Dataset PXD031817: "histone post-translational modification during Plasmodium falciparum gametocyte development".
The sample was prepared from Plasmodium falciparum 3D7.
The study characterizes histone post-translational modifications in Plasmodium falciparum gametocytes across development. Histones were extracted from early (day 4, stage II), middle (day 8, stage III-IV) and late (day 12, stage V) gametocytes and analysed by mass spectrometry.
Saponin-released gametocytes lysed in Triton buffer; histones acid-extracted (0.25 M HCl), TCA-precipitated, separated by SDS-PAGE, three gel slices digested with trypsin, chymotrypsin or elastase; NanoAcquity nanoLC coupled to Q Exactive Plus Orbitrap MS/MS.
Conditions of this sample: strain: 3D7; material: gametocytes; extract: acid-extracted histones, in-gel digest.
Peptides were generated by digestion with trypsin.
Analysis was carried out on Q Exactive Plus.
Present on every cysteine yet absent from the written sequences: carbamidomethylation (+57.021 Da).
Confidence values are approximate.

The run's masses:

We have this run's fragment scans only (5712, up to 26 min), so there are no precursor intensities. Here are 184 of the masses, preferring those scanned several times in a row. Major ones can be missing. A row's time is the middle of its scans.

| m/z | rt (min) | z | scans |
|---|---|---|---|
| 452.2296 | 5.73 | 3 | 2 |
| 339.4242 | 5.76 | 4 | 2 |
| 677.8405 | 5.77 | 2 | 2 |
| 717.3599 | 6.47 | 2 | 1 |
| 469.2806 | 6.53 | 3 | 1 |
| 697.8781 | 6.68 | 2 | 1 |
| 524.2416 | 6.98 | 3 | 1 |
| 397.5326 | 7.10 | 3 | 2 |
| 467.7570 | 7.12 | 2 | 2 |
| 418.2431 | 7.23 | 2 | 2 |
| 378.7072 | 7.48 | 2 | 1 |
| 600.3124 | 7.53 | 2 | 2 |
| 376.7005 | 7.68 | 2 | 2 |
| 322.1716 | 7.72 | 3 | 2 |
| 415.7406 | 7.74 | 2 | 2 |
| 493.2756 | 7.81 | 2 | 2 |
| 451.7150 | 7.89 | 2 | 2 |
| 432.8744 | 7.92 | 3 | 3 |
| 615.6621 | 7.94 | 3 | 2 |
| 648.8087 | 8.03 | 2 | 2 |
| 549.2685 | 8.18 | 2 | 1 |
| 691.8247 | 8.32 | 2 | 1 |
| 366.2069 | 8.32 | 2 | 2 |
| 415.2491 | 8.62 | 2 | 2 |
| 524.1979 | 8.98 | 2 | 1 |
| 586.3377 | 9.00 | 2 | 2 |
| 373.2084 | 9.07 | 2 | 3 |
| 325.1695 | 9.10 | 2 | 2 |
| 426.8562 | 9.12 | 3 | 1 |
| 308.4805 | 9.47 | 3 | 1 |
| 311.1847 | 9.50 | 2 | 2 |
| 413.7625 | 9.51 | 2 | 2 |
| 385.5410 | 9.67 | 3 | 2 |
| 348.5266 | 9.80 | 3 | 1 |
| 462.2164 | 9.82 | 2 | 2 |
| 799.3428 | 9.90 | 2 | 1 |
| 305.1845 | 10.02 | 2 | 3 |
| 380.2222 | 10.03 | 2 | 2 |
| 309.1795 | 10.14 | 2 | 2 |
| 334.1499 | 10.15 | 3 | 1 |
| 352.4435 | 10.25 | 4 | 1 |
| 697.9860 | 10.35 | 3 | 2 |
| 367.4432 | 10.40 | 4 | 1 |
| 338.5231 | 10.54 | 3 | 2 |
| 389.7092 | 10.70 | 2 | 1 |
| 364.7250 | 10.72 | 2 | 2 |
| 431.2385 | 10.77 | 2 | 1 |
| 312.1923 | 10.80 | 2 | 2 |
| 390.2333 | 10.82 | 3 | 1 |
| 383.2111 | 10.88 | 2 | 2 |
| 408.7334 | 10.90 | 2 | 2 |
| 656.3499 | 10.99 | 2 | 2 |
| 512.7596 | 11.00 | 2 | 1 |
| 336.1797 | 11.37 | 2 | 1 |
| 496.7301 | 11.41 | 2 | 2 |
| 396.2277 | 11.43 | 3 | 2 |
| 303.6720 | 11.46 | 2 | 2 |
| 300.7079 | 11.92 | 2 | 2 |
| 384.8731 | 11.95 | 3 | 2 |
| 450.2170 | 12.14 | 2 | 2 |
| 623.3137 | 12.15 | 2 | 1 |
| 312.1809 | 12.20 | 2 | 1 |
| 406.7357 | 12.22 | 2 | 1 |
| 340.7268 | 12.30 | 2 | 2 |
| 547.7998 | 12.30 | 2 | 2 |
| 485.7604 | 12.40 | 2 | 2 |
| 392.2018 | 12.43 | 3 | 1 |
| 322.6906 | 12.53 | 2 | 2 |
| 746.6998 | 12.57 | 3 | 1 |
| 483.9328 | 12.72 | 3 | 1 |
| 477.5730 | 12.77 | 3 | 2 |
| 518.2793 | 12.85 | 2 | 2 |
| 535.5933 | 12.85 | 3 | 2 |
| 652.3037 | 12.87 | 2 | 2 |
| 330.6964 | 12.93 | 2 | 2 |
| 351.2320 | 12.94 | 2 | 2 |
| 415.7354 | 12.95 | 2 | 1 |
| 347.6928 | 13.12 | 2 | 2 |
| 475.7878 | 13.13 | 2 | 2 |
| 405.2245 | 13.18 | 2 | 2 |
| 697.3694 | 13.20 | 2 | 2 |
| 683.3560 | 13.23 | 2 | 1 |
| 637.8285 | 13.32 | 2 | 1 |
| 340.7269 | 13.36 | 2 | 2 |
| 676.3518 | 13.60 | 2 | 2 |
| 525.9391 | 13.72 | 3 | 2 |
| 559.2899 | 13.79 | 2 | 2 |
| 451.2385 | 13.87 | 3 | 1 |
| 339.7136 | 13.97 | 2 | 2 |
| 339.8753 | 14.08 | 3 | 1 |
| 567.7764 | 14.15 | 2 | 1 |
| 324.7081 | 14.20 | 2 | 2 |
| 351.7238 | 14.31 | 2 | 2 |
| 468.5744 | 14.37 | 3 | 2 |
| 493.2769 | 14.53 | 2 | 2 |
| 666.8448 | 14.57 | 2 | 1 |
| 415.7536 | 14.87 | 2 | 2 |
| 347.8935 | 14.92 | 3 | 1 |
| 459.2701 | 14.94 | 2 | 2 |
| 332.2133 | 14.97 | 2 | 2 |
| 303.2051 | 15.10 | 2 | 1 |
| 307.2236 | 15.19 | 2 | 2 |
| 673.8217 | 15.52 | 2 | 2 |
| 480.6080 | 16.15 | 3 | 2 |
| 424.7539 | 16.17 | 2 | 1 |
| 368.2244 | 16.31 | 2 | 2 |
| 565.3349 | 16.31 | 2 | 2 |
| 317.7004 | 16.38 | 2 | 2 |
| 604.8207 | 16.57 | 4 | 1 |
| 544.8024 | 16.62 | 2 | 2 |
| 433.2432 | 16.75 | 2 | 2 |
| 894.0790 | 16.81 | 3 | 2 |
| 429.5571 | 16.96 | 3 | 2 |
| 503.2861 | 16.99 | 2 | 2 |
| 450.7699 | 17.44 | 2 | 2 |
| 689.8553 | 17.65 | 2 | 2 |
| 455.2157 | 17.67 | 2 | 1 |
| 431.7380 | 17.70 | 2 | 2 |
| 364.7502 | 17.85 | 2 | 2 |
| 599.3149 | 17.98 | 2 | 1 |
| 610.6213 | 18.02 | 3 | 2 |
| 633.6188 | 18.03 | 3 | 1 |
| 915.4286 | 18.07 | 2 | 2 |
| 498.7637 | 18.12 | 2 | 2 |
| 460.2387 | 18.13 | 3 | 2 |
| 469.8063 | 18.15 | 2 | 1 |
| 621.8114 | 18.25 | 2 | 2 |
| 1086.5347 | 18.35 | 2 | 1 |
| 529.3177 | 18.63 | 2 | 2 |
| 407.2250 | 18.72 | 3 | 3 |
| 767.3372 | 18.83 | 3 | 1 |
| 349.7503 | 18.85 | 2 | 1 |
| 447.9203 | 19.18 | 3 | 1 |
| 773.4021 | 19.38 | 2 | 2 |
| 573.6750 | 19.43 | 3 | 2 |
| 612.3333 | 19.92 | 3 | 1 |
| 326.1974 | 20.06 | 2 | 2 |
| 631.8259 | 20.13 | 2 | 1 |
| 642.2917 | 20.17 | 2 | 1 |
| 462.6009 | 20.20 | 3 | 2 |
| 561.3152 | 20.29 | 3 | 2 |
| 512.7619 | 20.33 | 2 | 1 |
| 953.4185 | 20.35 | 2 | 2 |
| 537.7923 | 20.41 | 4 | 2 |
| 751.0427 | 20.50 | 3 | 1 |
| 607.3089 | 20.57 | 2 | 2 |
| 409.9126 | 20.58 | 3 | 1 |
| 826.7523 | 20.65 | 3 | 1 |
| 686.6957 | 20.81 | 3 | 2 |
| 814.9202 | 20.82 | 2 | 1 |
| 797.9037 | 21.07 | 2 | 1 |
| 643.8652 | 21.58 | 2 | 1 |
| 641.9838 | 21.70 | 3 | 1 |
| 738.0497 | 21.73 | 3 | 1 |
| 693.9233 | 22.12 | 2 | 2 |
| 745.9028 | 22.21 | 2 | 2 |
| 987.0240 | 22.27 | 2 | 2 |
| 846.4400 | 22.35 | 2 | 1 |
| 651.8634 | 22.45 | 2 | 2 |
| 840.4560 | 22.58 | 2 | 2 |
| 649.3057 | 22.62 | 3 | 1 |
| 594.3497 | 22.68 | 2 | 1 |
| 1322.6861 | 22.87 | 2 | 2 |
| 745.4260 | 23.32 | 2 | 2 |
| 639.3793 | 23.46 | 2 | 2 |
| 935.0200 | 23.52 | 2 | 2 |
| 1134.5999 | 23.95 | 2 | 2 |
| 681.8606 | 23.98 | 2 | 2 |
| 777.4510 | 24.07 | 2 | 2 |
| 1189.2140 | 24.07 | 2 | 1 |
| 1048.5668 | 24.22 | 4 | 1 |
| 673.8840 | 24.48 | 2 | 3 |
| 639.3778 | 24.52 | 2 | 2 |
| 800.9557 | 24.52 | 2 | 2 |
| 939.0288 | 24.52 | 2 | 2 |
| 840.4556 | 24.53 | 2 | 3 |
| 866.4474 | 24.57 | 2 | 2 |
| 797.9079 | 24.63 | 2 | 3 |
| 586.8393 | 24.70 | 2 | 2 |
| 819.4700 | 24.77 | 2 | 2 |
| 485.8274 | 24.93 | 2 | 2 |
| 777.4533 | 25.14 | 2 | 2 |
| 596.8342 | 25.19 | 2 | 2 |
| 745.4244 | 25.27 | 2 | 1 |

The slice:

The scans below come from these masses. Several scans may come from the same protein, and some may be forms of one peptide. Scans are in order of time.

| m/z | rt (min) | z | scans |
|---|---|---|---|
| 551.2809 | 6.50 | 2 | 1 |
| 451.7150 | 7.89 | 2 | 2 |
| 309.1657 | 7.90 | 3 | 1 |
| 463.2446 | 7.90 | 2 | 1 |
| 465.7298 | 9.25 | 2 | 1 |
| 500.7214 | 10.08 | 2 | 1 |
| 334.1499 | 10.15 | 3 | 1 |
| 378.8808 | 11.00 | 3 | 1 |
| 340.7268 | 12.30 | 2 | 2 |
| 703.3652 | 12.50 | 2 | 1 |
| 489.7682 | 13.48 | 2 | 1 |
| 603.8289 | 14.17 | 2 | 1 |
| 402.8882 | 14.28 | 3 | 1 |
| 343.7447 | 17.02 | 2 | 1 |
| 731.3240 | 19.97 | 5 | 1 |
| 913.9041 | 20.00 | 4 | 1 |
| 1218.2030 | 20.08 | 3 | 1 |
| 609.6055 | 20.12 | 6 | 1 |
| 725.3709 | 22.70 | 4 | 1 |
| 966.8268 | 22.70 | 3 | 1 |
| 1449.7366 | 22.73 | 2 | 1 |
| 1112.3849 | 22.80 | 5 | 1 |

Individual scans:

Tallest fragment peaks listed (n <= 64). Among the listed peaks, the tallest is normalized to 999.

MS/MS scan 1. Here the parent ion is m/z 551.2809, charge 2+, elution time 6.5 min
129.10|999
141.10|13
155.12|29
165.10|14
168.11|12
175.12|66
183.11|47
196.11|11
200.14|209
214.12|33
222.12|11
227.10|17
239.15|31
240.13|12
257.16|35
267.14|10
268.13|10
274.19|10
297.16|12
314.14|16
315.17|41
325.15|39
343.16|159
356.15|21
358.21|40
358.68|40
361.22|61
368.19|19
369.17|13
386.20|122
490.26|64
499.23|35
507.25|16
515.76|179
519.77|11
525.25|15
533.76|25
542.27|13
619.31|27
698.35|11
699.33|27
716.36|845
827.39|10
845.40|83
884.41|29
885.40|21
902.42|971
Sequence: AKGEPEESVR
Probability correct: 0.99
Other candidates: none
Fragment matches: y1 175.12 | b2-NH3 183.11 | b2 200.14 | int. EP 227.10 | b3-H2O 239.15 | b3-NH3 240.13 | b3 257.16 | y2 274.19 | int. KGE-H2O 297.16 | int. KGE 315.17 | int. EPE 356.15 | a4 358.21 | y6++ 358.68 | y3 361.22 | b4-H2O 368.19 | b4-NH3 369.17 | b4 386.20 | y4 490.26 | y9-NH3++ 507.25 | y9++ 515.76 | parent-H2O++ 542.27 | y5 619.31 | y6-H2O 698.35 | y6-NH3 699.33 | y6 716.36 | y7-H2O 827.39 | y7 845.40 | y8-H2O 884.41 | y8-NH3 885.40 | y8 902.42

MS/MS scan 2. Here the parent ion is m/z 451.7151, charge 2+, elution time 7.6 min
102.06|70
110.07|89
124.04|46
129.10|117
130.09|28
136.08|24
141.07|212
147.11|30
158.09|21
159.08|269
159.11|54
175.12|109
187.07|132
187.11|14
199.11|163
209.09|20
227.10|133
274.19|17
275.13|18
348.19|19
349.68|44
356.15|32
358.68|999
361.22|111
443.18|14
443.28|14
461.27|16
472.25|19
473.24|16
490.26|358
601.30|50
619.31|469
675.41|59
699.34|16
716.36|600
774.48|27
Relative to scan 1, this peptide measures about 199.13 Da lighter. Recurring here: scan 1's y1, y2, y3, y4, y5, y6 and y6++. Shifted by that mass: scan 1's b4 to 187.07 (b2 here).
Sequence: GEPEESVR
Probability correct: 0.99
Other candidates: none
Fragment matches: imm E 102.06 | y1-NH3 158.09 | a2 159.08 | int. SV-CO 159.11 | y1 175.12 | b2 187.07 | int. SV 187.11 | int. EP-CO 199.11 | int. EP-H2O 209.09 | int. EP 227.10 | y2 274.19 | y6-H2O++ 349.68 | int. EPE 356.15 | y6++ 358.68 | y3 361.22 | int. PEES 443.18 | y4-H2O 472.25 | y4-NH3 473.24 | y4 490.26 | y5-H2O 601.30 | y5 619.31 | y6-NH3 699.34 | y6 716.36

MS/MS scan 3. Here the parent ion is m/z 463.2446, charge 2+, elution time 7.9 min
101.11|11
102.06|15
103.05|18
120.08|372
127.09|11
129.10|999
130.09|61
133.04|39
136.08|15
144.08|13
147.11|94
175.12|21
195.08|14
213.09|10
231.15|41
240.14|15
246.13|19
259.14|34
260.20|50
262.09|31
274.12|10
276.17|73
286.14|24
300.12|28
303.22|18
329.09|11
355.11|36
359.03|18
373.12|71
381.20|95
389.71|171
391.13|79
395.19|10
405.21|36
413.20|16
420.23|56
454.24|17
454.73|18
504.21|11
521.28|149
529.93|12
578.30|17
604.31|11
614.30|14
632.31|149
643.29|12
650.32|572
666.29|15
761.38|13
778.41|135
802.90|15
Sequence: FKETCIK
Probability correct: 0.99
Other candidates: none
Fragment matches: imm K 101.11 | imm E 102.06 | imm F 120.08 | y1-H2O 129.10 | y1-NH3 130.09 | imm C(cam) 133.04 | y1 147.11 | int. CI-CO 246.13 | b2-NH3 259.14 | y2 260.20 | int. TC 262.09 | int. CI 274.12 | b2 276.17 | int. ETC-H2O 373.12 | y6-NH3++ 381.20 | y6++ 389.71 | int. ETC 391.13 | b3 405.21 | y3 420.23 | parent-H2O++ 454.24 | parent-NH3++ 454.73 | int. ETCI 504.21 | y4 521.28 | y5-H2O 632.31 | y5 650.32 | b5 666.29 | y6 778.41

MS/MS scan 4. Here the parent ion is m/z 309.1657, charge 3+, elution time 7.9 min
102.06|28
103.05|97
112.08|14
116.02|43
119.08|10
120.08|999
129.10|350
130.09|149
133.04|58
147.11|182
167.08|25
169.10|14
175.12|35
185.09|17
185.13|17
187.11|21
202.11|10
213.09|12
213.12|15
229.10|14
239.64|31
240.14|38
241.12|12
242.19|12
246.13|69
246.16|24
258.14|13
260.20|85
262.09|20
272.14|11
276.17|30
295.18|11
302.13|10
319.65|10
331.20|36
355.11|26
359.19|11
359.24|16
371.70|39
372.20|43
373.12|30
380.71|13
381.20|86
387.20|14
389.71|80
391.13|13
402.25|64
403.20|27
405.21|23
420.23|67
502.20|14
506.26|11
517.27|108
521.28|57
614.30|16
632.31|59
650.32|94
Same neutral mass as scan 3, in a different charge state and at about the same time. The peaks in common include that scan's b2, b3, y1, y2, y3, y4, y5 and y6++.
Sequence: FKETCIK
Probability correct: 0.99
Other candidates: none
Fragment matches: imm E 102.06 | imm F 120.08 | y1-H2O 129.10 | y1-NH3 130.09 | imm C(cam) 133.04 | y1 147.11 | y3-NH3++ 202.11 | int. KE-H2O 240.14 | y2-H2O 242.19 | int. KE 258.14 | y2 260.20 | int. TC 262.09 | b2 276.17 | int. KET 359.19 | int. ETC-H2O 373.12 | y6-H2O++ 380.71 | y6-NH3++ 381.20 | y6++ 389.71 | int. ETC 391.13 | y3-NH3 403.20 | b3 405.21 | y3 420.23 | b4 506.26 | y4 521.28 | y5-H2O 632.31 | y5 650.32

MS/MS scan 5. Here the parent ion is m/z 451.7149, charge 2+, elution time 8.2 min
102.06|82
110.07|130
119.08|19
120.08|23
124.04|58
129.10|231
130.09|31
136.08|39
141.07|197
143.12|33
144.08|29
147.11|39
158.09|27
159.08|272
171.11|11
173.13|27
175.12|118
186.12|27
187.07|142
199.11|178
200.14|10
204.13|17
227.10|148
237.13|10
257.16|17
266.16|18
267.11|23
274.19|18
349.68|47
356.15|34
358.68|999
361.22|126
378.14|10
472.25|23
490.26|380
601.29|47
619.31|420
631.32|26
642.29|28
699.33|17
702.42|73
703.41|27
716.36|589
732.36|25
The same precursor as scan 2. Shared peaks include that scan's b2, y1, y2, y3, y4, y5, y6 and y6++.
Sequence: GEPEESVR
Probability correct: 0.99
Other candidates: none
Fragment matches: imm E 102.06 | y1-NH3 158.09 | a2 159.08 | y1 175.12 | b2 187.07 | int. EP-CO 199.11 | int. EP 227.10 | y2-NH3 257.16 | y2 274.19 | y6-H2O++ 349.68 | int. EPE 356.15 | y6++ 358.68 | y3 361.22 | y4-H2O 472.25 | y4 490.26 | y5-H2O 601.29 | y5 619.31 | y6-NH3 699.33 | y6 716.36

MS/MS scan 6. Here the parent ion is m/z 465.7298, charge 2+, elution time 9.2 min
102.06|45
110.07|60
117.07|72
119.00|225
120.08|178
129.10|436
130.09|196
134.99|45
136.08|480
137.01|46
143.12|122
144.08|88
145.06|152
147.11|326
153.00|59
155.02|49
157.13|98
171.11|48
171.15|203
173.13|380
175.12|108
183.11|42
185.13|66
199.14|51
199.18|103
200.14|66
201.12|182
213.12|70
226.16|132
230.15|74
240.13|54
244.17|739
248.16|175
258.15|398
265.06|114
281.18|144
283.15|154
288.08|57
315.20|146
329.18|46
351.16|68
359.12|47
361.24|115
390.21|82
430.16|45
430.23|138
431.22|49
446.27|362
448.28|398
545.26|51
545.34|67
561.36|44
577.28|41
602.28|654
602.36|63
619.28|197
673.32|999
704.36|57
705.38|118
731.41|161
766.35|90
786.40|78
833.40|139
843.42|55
Sequence: SGLAGDDAPK
Probability correct: 0.99
Other candidates: none
Fragment matches: a2 117.07 | y1-H2O 129.10 | y1-NH3 130.09 | int. GL-CO 143.12 | b2 145.06 | y1 147.11 | int. LA-CO 157.13 | int. GL 171.11 | int. LA 185.13 | y2-H2O 226.16 | a3 230.15 | b3-H2O 240.13 | y2 244.17 | b3 258.15 | int. GDD 288.08 | y3 315.20 | b4 329.18 | int. AGDD 359.12 | y4 430.23 | y5 545.26 | y6 602.28 | y7 673.32 | y8 786.40 | y9 843.42

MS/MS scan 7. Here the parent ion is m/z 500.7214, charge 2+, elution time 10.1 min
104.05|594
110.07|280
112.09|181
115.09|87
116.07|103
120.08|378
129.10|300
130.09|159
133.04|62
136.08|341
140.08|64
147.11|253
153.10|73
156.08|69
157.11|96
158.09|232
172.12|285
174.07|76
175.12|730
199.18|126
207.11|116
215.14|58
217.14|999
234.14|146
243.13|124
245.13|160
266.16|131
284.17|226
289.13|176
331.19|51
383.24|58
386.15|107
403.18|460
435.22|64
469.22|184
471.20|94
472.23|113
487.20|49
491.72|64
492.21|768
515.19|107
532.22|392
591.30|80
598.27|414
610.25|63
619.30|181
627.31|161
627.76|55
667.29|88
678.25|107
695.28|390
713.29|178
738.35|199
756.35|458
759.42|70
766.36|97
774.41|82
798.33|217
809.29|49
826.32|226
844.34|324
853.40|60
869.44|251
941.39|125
Sequence: RMDEYMR
Probability correct: 0.99
Other candidates: none
Fragment matches: imm M 104.05 | imm R-NH3 112.09 | imm Y 136.08 | y1-H2O 157.11 | y1-NH3 158.09 | y1 175.12 | y2-NH3 289.13 | b3-NH3 386.15 | b3 403.18 | y3 469.22 | parent-H2O++ 491.72 | parent-NH3++ 492.21 | b4-NH3 515.19 | b4 532.22 | y4 598.27 | a5 667.29 | b5-NH3 678.25 | b5 695.28 | y5 713.29 | a6 798.33 | b6-NH3 809.29 | b6 826.32 | y6 844.34

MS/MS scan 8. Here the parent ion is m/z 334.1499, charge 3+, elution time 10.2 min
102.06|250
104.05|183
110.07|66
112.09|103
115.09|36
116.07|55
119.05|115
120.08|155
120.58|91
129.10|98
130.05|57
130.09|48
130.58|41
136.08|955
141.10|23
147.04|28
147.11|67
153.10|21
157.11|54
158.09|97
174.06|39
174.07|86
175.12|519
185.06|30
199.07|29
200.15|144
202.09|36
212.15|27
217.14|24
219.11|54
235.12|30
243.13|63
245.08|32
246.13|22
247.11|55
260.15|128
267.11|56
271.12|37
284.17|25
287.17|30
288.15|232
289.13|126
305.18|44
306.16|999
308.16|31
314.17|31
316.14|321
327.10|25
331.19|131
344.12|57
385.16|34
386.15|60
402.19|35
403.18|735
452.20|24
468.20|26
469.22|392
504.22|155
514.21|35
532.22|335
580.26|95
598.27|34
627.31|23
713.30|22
The same neutral mass as scan 7, in a different charge state and at about the same time. Recurring here: scan 7's b3, b4, y1, y3, y4 and y5.
Sequence: RMDEYMR
Probability correct: 0.99
Other candidates: none
Fragment matches: imm E 102.06 | imm M 104.05 | imm R-NH3 112.09 | imm Y 136.08 | y1-H2O 157.11 | y1-NH3 158.09 | y1 175.12 | y3++ 235.12 | int. DE 245.08 | a2 260.15 | b2-NH3 271.12 | b2 288.15 | y2-NH3 289.13 | y2 306.16 | b3-H2O 385.16 | b3-NH3 386.15 | b3 403.18 | y3-NH3 452.20 | y3 469.22 | a4 504.22 | b4-H2O 514.21 | b4 532.22 | y4-H2O 580.26 | y4 598.27 | y5 713.30

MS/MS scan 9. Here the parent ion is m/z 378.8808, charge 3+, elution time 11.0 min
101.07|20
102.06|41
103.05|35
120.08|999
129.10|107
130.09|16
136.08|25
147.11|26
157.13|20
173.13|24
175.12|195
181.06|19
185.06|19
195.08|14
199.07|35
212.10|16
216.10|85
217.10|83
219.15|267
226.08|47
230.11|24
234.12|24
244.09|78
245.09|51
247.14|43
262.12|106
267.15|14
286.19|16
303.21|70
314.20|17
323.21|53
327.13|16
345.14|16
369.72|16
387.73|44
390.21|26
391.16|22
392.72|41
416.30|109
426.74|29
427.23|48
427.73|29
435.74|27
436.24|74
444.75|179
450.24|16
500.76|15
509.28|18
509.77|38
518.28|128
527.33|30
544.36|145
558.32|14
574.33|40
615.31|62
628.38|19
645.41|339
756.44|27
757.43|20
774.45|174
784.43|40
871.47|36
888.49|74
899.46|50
Sequence: VFNETQLKR
Probability correct: 0.99
Other candidates: none
Fragment matches: imm Q 101.07 | imm E 102.06 | imm F 120.08 | y1 175.12 | int. TQ-H2O 212.10 | int. NE-CO 216.10 | a2 219.15 | int. NE-H2O 226.08 | int. TQ 230.11 | int. FN-CO 234.12 | int. NE 244.09 | b2 247.14 | int. FN 262.12 | y2-NH3 286.19 | y2 303.21 | y5-H2O++ 314.20 | y5++ 323.21 | int. NET-H2O 327.13 | int. NET 345.14 | y6++ 387.73 | int. FNE 391.16 | y3 416.30 | y7-H2O++ 435.74 | y7-NH3++ 436.24 | y7++ 444.75 | y8-H2O++ 509.28 | y8-NH3++ 509.77 | y8++ 518.28 | y4-NH3 527.33 | y4 544.36 | y5-NH3 628.38 | y5 645.41 | y6-H2O 756.44 | y6 774.45 | y7-NH3 871.47 | y7 888.49

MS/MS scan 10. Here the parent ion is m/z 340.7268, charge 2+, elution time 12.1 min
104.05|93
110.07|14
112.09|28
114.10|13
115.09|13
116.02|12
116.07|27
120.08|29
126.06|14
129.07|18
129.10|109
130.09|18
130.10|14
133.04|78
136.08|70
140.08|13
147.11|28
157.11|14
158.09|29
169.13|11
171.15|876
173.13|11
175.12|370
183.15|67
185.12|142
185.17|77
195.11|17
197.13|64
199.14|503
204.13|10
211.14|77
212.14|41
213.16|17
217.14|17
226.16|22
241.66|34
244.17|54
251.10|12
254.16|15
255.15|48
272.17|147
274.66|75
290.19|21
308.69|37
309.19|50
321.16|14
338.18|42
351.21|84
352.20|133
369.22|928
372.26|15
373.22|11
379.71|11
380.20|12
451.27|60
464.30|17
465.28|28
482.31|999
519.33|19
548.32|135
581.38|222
Sequence: no peptide assigned

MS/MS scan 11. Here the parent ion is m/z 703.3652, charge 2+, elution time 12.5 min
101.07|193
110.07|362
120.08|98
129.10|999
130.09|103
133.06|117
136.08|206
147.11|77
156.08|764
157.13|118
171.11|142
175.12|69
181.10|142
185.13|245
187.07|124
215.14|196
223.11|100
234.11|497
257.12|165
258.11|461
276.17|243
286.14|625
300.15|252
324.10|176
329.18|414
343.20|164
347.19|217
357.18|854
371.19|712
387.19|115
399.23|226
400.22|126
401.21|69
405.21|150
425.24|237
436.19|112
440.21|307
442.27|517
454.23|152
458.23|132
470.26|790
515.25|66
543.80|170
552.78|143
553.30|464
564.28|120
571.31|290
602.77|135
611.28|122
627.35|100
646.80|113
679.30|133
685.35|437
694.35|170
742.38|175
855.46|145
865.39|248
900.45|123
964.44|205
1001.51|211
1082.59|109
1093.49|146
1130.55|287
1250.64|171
Relative to scan 4, this peptide measures about 480.24 Da heavier. Shared peaks include that scan's b2 and b3. Moved by the same mass: scan 4's y1 to 627.35 (y5 here), y3 to 900.45 (y7 here), y4 to 1001.51 (y8 here), y5 to 1130.55 (y9 here).
Sequence: FKETCIKELTH
Probability correct: 0.99
Other candidates: none
Fragment matches: imm H 110.07 | imm F 120.08 | y1 156.08 | y2 257.12 | b2 276.17 | b3 405.21 | y5 627.35 | parent-H2O++ 694.35 | y7 900.45 | y8 1001.51 | y9 1130.55 | b10 1250.64

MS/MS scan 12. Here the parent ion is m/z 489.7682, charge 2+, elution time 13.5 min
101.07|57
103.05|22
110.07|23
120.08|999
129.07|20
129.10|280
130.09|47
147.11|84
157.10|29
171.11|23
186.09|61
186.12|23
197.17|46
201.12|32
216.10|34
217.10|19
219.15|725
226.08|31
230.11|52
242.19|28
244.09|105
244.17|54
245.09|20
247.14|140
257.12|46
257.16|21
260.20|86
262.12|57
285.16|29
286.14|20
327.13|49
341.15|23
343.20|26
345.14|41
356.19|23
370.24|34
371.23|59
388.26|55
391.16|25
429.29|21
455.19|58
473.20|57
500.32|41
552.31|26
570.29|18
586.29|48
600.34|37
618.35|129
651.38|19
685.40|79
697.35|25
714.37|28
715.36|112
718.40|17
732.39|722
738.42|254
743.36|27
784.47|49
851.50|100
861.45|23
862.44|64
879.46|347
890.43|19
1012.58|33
Against scan 9, this peptide measures about 156.10 Da lighter. The peaks in common include that scan's b2. Moved by the same mass: that scan's y2 to 147.11 (y1 here), y3 to 260.20 (y2 here), y4 to 388.26 (y3 here), y6 to 618.35 (y5 here), y7 to 732.39 (y6 here).
Sequence: VFNETQLK
Probability correct: 0.99
Other candidates: none
Fragment matches: imm Q 101.07 | imm F 120.08 | y1-H2O 129.10 | y1-NH3 130.09 | y1 147.11 | int. NE-CO 216.10 | a2 219.15 | int. NE-H2O 226.08 | int. TQ 230.11 | y2-H2O 242.19 | int. NE 244.09 | b2 247.14 | y2 260.20 | int. FN 262.12 | int. NET-H2O 327.13 | int. TQL 343.20 | int. NET 345.14 | y3-H2O 370.24 | y3-NH3 371.23 | y3 388.26 | int. FNE 391.16 | b4-NH3 473.20 | y5-H2O 600.34 | y5 618.35 | y6-H2O 714.37 | y6-NH3 715.36 | y6 732.39 | y7-H2O 861.45 | y7-NH3 862.44 | y7 879.46

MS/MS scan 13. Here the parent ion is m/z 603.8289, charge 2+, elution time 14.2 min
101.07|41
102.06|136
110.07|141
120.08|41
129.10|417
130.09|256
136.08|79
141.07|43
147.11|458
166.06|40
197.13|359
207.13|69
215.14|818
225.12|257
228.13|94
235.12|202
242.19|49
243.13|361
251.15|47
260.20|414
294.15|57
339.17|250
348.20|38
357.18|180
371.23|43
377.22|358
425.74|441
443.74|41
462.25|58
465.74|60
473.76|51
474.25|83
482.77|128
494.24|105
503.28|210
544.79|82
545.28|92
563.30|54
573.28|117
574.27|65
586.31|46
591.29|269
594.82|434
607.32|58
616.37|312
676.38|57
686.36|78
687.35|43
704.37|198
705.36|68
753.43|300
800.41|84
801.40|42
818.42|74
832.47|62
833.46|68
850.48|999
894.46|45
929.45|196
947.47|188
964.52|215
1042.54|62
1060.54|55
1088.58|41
Sequence: ELNPHLNELK
Probability correct: 0.99
Other candidates: none
Fragment matches: a1 102.06 | imm H 110.07 | y1-H2O 129.10 | y1-NH3 130.09 | y1 147.11 | int. PH-CO 207.13 | a2 215.14 | b2-H2O 225.12 | int. LN 228.13 | int. PH 235.12 | y2-H2O 242.19 | b2 243.13 | int. HL 251.15 | y2 260.20 | b3-H2O 339.17 | int. PHL 348.20 | b3 357.18 | y3-H2O 371.23 | y6++ 377.22 | y7++ 425.74 | int. LNPH 462.25 | y8-H2O++ 473.76 | y8-NH3++ 474.25 | y8++ 482.77 | int. HLNE 494.24 | y4 503.28 | a5 563.30 | b5-H2O 573.28 | b5-NH3 574.27 | b5 591.29 | parent-H2O++ 594.82 | y5 616.37 | a6 676.38 | b6-H2O 686.36 | b6-NH3 687.35 | b6 704.37 | y6 753.43 | b7-H2O 800.41 | b7 818.42 | y7-H2O 832.47 | y7-NH3 833.46 | y7 850.48 | b8-H2O 929.45 | b8 947.47 | y8 964.52 | b9-H2O 1042.54 | b9 1060.54

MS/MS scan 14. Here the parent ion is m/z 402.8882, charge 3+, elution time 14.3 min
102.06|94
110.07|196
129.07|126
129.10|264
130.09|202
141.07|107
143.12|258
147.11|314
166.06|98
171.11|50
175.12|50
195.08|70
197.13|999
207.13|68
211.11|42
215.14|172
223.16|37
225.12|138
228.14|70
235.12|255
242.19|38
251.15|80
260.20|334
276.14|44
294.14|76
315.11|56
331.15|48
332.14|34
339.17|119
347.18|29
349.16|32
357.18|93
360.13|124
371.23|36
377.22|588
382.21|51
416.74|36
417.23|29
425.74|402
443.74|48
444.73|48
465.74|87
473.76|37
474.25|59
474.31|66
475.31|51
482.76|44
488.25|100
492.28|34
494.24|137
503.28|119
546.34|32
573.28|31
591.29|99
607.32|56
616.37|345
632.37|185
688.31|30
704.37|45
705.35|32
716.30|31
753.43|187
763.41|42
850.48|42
Same neutral mass as scan 13, in a different charge state and at about the same time. Recurring here: scan 13's y2, y4, y5, y6, y6++, y7, y7++ and y8++.
Sequence: ELNPHLNELK
Probability correct: 0.99
Other candidates: none
Fragment matches: a1 102.06 | imm H 110.07 | y1-H2O 129.10 | y1-NH3 130.09 | y1 147.11 | int. PH-CO 207.13 | a2 215.14 | int. HL-CO 223.16 | b2-H2O 225.12 | int. LN 228.14 | int. PH 235.12 | y2-H2O 242.19 | int. HL 251.15 | y2 260.20 | b3-H2O 339.17 | int. NPH 349.16 | b3 357.18 | y3-H2O 371.23 | y6++ 377.22 | y7-H2O++ 416.74 | y7-NH3++ 417.23 | y7++ 425.74 | y8-H2O++ 473.76 | y8-NH3++ 474.25 | y8++ 482.76 | int. HLNE 494.24 | y4 503.28 | b5-H2O 573.28 | b5 591.29 | y5 616.37 | b6 704.37 | y6 753.43 | y7 850.48

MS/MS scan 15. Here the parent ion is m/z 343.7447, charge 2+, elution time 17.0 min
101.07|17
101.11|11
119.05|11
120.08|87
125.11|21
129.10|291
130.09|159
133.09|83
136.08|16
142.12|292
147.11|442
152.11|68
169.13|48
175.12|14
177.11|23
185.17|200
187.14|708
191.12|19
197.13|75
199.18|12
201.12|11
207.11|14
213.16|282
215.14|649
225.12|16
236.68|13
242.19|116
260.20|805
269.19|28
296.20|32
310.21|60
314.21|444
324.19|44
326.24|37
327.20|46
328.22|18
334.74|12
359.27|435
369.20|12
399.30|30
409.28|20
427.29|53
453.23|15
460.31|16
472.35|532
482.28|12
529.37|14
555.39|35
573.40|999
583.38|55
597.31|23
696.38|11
Sequence: none found

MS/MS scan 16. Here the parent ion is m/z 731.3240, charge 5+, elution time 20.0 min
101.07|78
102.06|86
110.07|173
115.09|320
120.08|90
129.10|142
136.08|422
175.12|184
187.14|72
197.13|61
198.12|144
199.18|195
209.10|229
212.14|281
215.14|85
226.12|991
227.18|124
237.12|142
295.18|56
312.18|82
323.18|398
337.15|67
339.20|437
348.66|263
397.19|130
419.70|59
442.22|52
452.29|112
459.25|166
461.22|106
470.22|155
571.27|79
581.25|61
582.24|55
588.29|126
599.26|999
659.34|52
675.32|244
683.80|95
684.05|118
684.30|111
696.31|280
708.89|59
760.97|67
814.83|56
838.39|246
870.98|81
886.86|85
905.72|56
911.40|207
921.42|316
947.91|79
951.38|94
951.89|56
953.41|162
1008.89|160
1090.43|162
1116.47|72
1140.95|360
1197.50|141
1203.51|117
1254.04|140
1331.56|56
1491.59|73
Sequence: AHNFEPPQPQLITYDESGHCQSYDYSEFHR
Probability correct: 0.99
Other candidates: none
Fragment matches: imm Q 101.07 | imm E 102.06 | imm H 110.07 | imm F 120.08 | imm Y 136.08 | y1 175.12 | int. IT-CO 187.14 | int. IT-H2O 197.13 | int. PQ-CO 198.12 | int. LI-CO 199.18 | b2 209.10 | int. IT 215.14 | int. PQ 226.12 | int. LI 227.18 | y2 312.18 | int. PQL 339.20 | b6++ 348.66 | b7++ 397.19 | y6++ 419.70 | y3-NH3 442.22 | int. PQLI 452.29 | y3 459.25 | b8++ 461.22 | b4 470.22 | y4-NH3 571.27 | b5-H2O 581.25 | b5-NH3 582.24 | y4 588.29 | b5 599.26 | y5 675.32 | b6 696.31 | y18+++ 760.97 | y12++ 814.83 | y6 838.39 | y14++ 886.86 | y22+++ 911.40 | b8 921.42 | y15++ 951.38 | y7 953.41 | y16++ 1008.89 | y17++ 1090.43 | y8 1116.47 | y18++ 1140.95 | y19++ 1197.50 | y9 1203.51 | y20++ 1254.04 | y10 1331.56 | y11 1491.59

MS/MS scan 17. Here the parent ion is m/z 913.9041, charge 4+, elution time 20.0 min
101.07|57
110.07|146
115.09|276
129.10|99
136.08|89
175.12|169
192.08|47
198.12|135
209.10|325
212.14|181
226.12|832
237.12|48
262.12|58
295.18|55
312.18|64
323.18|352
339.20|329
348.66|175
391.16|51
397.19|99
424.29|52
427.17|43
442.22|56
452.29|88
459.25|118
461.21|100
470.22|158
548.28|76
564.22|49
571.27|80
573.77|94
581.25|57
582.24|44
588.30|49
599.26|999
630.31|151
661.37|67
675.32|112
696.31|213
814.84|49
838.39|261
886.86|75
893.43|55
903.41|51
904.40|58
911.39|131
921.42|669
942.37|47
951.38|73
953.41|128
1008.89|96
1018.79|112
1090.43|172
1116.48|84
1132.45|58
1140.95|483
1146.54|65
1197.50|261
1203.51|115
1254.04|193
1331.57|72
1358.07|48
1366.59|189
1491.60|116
Same neutral mass as scan 16, at another charge and at about the same time. Shared peaks include scan 16's y14++, y15++, y16++, y17++, y18++, y19++, y20++ and y22+++.
Sequence: AHNFEPPQPQLITYDESGHCQSYDYSEFHR
Probability correct: 0.99
Other candidates: none
Fragment matches: imm Q 101.07 | imm H 110.07 | imm Y 136.08 | y1 175.12 | int. PQ-CO 198.12 | b2 209.10 | int. PQ 226.12 | int. NF 262.12 | y2 312.18 | int. PQL 339.20 | b6++ 348.66 | int. NFE 391.16 | b7++ 397.19 | y3-NH3 442.22 | int. PQLI 452.29 | y3 459.25 | b8++ 461.21 | b4 470.22 | int. PPQPQ 548.28 | y4-NH3 571.27 | b10++ 573.77 | b5-H2O 581.25 | b5-NH3 582.24 | y4 588.30 | b5 599.26 | b11++ 630.31 | int. PPQPQL 661.37 | y5 675.32 | b6 696.31 | y12++ 814.84 | y6 838.39 | y14++ 886.86 | a8 893.43 | b8-H2O 903.41 | b8-NH3 904.40 | y22+++ 911.39 | b8 921.42 | y15++ 951.38 | y7 953.41 | y16++ 1008.89 | y25+++ 1018.79 | y17++ 1090.43 | y8 1116.48 | y18++ 1140.95 | b10 1146.54 | y19++ 1197.50 | y9 1203.51 | y20++ 1254.04 | y10 1331.57 | y22-NH3++ 1358.07 | y22++ 1366.59 | y11 1491.60

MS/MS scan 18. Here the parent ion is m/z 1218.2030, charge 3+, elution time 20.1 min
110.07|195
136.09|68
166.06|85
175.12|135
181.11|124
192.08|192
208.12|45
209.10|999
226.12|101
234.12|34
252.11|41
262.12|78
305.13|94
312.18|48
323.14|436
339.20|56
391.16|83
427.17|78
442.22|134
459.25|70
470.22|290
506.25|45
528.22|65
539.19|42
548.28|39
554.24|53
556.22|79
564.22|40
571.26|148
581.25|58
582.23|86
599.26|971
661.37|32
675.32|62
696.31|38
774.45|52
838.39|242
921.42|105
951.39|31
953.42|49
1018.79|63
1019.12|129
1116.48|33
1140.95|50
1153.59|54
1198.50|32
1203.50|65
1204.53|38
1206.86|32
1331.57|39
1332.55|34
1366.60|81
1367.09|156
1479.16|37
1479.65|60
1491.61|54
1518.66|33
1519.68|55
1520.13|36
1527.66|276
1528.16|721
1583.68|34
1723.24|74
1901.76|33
The same neutral mass as scan 17, at another charge and at about the same time. Recurring here: that scan's y7, y8, y9, y10, y11, y15++, y18++ and y22++.
Sequence: AHNFEPPQPQLITYDESGHCQSYDYSEFHR
Probability correct: 0.99
Other candidates: none
Fragment matches: imm H 110.07 | y1 175.12 | a2 181.11 | b2 209.10 | int. PQ 226.12 | int. NF-CO 234.12 | int. HN 252.11 | int. NF 262.12 | b3-H2O 305.13 | y2 312.18 | b3 323.14 | int. PQL 339.20 | int. NFE 391.16 | y3-NH3 442.22 | y3 459.25 | b4 470.22 | int. HNFE 528.22 | int. CQSY 539.19 | int. PPQPQ 548.28 | y4-NH3 571.26 | b5-H2O 581.25 | b5-NH3 582.23 | b5 599.26 | int. PPQPQL 661.37 | y5 675.32 | b6 696.31 | y6 838.39 | b8 921.42 | y15++ 951.39 | y7 953.42 | y8 1116.48 | y18++ 1140.95 | y9 1203.50 | y10 1331.57 | y22++ 1366.60 | y22++ isotope 1367.09 | y11 1491.61 | y25-H2O++ 1518.66 | y25++ 1527.66 | y25++ isotope 1528.16 | y26-NH3++ 1583.68 | y15 1901.76

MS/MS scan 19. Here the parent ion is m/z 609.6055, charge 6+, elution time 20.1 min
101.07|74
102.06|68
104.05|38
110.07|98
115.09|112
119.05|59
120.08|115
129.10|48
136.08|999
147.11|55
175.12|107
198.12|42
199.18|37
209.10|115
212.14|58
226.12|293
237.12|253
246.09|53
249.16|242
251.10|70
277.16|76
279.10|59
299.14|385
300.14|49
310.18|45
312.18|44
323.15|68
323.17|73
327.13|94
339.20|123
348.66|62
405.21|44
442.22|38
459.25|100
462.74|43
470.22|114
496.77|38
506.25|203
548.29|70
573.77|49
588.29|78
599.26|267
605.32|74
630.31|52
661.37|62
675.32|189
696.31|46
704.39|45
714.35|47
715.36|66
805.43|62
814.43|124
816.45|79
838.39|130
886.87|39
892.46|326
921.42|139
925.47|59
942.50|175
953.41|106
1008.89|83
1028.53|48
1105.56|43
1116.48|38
Same neutral mass as scan 17, at another charge and at about the same time. Recurring here: scan 17's y3, y4, y5, y6, y7, y8, y14++ and y16++.
Sequence: AHNFEPPQPQLITYDESGHCQSYDYSEFHR
Probability correct: 0.99
Other candidates: none
Fragment matches: imm Q 101.07 | imm E 102.06 | imm H 110.07 | imm F 120.08 | imm Y 136.08 | y1 175.12 | int. PQ-CO 198.12 | b2 209.10 | int. PQ 226.12 | int. SY 251.10 | int. YD 279.10 | y2 312.18 | b3 323.15 | int. PPQ 323.17 | int. PQL 339.20 | b6++ 348.66 | y3-NH3 442.22 | y3 459.25 | b4 470.22 | int. PPQPQ 548.29 | b10++ 573.77 | y4 588.29 | b5 599.26 | b11++ 630.31 | int. PPQPQL 661.37 | y5 675.32 | b6 696.31 | y6 838.39 | y14++ 886.87 | b8 921.42 | y7 953.41 | y16++ 1008.89 | y8 1116.48

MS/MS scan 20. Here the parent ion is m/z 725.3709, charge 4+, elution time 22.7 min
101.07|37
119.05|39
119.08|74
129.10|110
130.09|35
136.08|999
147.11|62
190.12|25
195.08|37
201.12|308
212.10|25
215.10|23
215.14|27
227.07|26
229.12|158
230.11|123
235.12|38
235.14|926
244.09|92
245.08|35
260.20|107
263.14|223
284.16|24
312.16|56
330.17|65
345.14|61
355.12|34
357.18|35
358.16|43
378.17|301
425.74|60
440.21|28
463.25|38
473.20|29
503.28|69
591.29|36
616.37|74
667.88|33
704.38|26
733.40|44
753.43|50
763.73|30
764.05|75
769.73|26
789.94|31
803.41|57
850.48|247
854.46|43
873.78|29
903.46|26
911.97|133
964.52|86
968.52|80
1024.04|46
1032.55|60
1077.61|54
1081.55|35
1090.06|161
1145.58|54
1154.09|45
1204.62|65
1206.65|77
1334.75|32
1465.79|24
Relative to scan 13, the neutral mass is about 1691.81 Da heavier. Shared peaks include scan 13's y1, y2, y4, y5, y6, y7, y7++ and y8.
Sequence: YVDLTQDQIDELMKELNPHLNELK
Probability correct: 0.99
Other candidates: none
Fragment matches: imm Q 101.07 | y1-H2O 129.10 | y1-NH3 130.09 | imm Y 136.08 | y1 147.11 | int. DL-CO 201.12 | int. NP 212.10 | int. VD 215.10 | int. LT 215.14 | int. DE-H2O 227.07 | int. DL 229.12 | int. TQ 230.11 | a2 235.14 | int. QD 244.09 | int. DE 245.08 | y2 260.20 | b2 263.14 | int. DLT-H2O 312.16 | int. DLT 330.17 | int. TQD 345.14 | int. DQI 357.18 | int. IDE 358.16 | b3 378.17 | y7++ 425.74 | int. TQDQ 473.20 | y4 503.28 | int. PHLNE 591.29 | y5 616.37 | y11++ 667.88 | int. PHLNEL 704.38 | y12++ 733.40 | y6 753.43 | y19+++ 769.73 | y13++ 789.94 | y20+++ 803.41 | y7 850.48 | y14++ 854.46 | y15-NH3++ 903.46 | y15++ 911.97 | y8 964.52 | y16++ 968.52 | y17-NH3++ 1024.04 | y17++ 1032.55 | y9 1077.61 | y18-NH3++ 1081.55 | y18++ 1090.06 | y19-NH3++ 1145.58 | y19++ 1154.09 | y20++ 1204.62 | y10 1206.65 | y11 1334.75 | y12 1465.79

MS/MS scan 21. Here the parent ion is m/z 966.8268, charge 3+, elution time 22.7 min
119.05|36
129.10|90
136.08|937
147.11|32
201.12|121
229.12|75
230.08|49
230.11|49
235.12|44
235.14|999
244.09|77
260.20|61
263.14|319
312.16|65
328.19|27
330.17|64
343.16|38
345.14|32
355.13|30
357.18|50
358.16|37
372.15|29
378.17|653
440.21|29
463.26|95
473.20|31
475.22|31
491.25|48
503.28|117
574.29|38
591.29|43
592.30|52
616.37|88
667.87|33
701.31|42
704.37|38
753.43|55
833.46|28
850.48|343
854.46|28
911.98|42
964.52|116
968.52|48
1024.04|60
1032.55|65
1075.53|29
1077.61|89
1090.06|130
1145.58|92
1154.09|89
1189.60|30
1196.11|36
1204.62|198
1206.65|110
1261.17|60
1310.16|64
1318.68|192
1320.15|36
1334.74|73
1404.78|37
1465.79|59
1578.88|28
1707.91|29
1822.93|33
The same neutral mass as scan 20, at another charge and at about the same time. The peaks in common include that scan's y12, y14++, y15++, y16++, y17++, y18++, y19++ and y20++.
Sequence: YVDLTQDQIDELMKELNPHLNELK
Probability correct: 0.99
Other candidates: none
Fragment matches: y1-H2O 129.10 | imm Y 136.08 | y1 147.11 | int. DL-CO 201.12 | int. DL 229.12 | int. TQ 230.11 | a2 235.14 | int. QD 244.09 | y2 260.20 | b2 263.14 | int. DLT-H2O 312.16 | int. VDL 328.19 | int. DLT 330.17 | int. TQD 345.14 | int. DQI 357.18 | int. IDE 358.16 | int. QDQ 372.15 | b3 378.17 | a4 463.26 | int. TQDQ 473.20 | b4 491.25 | y4 503.28 | b5-H2O 574.29 | int. PHLNE 591.29 | b5 592.30 | y5 616.37 | y11++ 667.87 | int. PHLNEL 704.37 | y6 753.43 | y7-NH3 833.46 | y7 850.48 | y14++ 854.46 | y15++ 911.98 | y8 964.52 | y16++ 968.52 | y17-NH3++ 1024.04 | y17++ 1032.55 | y9 1077.61 | y18++ 1090.06 | y19-NH3++ 1145.58 | y19++ 1154.09 | b20-H2O++ 1189.60 | y20-NH3++ 1196.11 | y20++ 1204.62 | y10 1206.65 | y21++ 1261.17 | y22-NH3++ 1310.16 | y22++ 1318.68 | b22++ 1320.15 | y11 1334.74 | y12 1465.79 | y13 1578.88 | y14 1707.91 | y15 1822.93

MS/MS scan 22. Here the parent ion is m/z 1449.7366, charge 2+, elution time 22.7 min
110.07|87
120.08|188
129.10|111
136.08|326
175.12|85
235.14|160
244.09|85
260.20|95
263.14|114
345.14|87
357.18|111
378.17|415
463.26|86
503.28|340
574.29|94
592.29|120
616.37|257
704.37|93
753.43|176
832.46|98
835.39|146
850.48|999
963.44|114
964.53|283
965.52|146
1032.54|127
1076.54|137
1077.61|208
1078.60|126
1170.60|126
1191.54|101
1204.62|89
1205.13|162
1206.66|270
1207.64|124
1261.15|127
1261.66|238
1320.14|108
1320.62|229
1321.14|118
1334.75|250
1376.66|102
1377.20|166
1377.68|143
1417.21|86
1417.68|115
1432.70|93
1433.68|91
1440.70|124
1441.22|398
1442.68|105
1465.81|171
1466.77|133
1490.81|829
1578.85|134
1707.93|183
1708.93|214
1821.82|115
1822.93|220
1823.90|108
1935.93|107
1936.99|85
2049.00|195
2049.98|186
The same neutral mass as scan 21, at another charge and at about the same time. Recurring here: scan 21's y10, y11, y12, y14, y15, y17++, y20++ and y21++.
Sequence: YVDLTQDQIDELMKELNPHLNELK
Probability correct: 0.99
Other candidates: none
Fragment matches: imm H 110.07 | y1-H2O 129.10 | imm Y 136.08 | a2 235.14 | int. QD 244.09 | y2 260.20 | b2 263.14 | int. TQD 345.14 | int. DQI 357.18 | b3 378.17 | y4 503.28 | b5-H2O 574.29 | b5 592.29 | y5 616.37 | y6 753.43 | y7-H2O 832.46 | b7 835.39 | y7 850.48 | b8 963.44 | y8 964.53 | y17++ 1032.54 | b9 1076.54 | y9 1077.61 | b10 1191.54 | y20++ 1204.62 | y20++ isotope 1205.13 | y10 1206.66 | y21++ 1261.15 | y21++ isotope 1261.66 | b22++ 1320.14 | b11 1320.62 | y11 1334.75 | b23++ 1376.66 | b12 1433.68 | parent-H2O++ 1440.70 | parent-NH3++ 1441.22 | y12 1465.81 | y13 1578.85 | y14 1707.93 | y14 isotope 1708.93 | b15 1821.82 | y15 1822.93 | b17 2049.00

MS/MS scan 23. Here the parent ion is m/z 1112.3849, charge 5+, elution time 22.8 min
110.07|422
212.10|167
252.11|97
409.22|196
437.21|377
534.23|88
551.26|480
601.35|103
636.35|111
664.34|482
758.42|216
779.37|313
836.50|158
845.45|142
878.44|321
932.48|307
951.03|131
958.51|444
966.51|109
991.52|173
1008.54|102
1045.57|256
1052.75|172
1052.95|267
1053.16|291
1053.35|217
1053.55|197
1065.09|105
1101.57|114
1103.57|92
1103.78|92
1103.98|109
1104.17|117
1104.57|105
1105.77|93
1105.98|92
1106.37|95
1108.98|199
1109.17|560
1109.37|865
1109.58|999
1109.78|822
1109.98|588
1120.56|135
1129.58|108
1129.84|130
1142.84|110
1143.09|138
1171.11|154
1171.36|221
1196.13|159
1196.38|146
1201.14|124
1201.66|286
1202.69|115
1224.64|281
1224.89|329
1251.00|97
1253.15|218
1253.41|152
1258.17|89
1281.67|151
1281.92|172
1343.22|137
Sequence: unknown

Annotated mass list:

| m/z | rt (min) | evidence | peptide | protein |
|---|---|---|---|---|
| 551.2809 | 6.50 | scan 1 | AKGEPEESVR | PhIL1 interacting protein PIP2 (Q8ILF4) |
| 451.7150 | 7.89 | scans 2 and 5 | GEPEESVR | PhIL1 interacting protein PIP2 (Q8ILF4) |
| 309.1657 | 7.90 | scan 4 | FKETCIK | PhIL1 interacting protein PIP2 (Q8ILF4) |
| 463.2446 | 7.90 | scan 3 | FKETCIK | PhIL1 interacting protein PIP2 (Q8ILF4) |
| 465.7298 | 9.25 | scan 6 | SGLAGDDAPK | ACT2 |
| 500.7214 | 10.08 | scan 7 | RMDEYMR | PhIL1 interacting protein PIP2 (Q8ILF4) |
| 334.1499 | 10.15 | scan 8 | RMDEYMR | PhIL1 interacting protein PIP2 (Q8ILF4) |
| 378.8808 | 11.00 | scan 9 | VFNETQLKR | PhIL1 interacting protein PIP2 (Q8ILF4) |
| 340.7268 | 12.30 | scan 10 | unassigned | - |
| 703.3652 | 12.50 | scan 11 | FKETCIKELTH | PhIL1 interacting protein PIP2 (Q8ILF4) |
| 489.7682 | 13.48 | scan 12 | VFNETQLK | PhIL1 interacting protein PIP2 (Q8ILF4) |
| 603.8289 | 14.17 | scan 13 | ELNPHLNELK | PhIL1 interacting protein PIP2 (Q8ILF4) |
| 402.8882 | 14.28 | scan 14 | ELNPHLNELK | PhIL1 interacting protein PIP2 (Q8ILF4) |
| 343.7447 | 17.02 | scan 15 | unassigned | - |
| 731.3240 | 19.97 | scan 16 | AHNFEPPQPQLITYDESGHCQSYDYSEFHR | PhIL1 interacting protein PIP2 (Q8ILF4) |
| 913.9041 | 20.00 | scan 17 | AHNFEPPQPQLITYDESGHCQSYDYSEFHR | PhIL1 interacting protein PIP2 (Q8ILF4) |
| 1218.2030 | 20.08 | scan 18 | AHNFEPPQPQLITYDESGHCQSYDYSEFHR | PhIL1 interacting protein PIP2 (Q8ILF4) |
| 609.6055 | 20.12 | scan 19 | AHNFEPPQPQLITYDESGHCQSYDYSEFHR | PhIL1 interacting protein PIP2 (Q8ILF4) |
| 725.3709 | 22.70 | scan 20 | YVDLTQDQIDELMKELNPHLNELK | PhIL1 interacting protein PIP2 (Q8ILF4) |
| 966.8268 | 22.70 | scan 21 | YVDLTQDQIDELMKELNPHLNELK | PhIL1 interacting protein PIP2 (Q8ILF4) |
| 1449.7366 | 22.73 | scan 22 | YVDLTQDQIDELMKELNPHLNELK | PhIL1 interacting protein PIP2 (Q8ILF4) |
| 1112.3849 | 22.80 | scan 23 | unassigned | - |

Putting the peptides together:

- Scans 1, 2, 3, 4, 5, 7, 8, 9, 11, 12, 13, 14, 16, 17, 18, 19, 20, 21 and 22: 10 peptides of PhIL1 interacting protein PIP2 (PF3D7_1431100, Q8ILF4). These scans cover residues 251-299 and 307-347 of its 347 residues.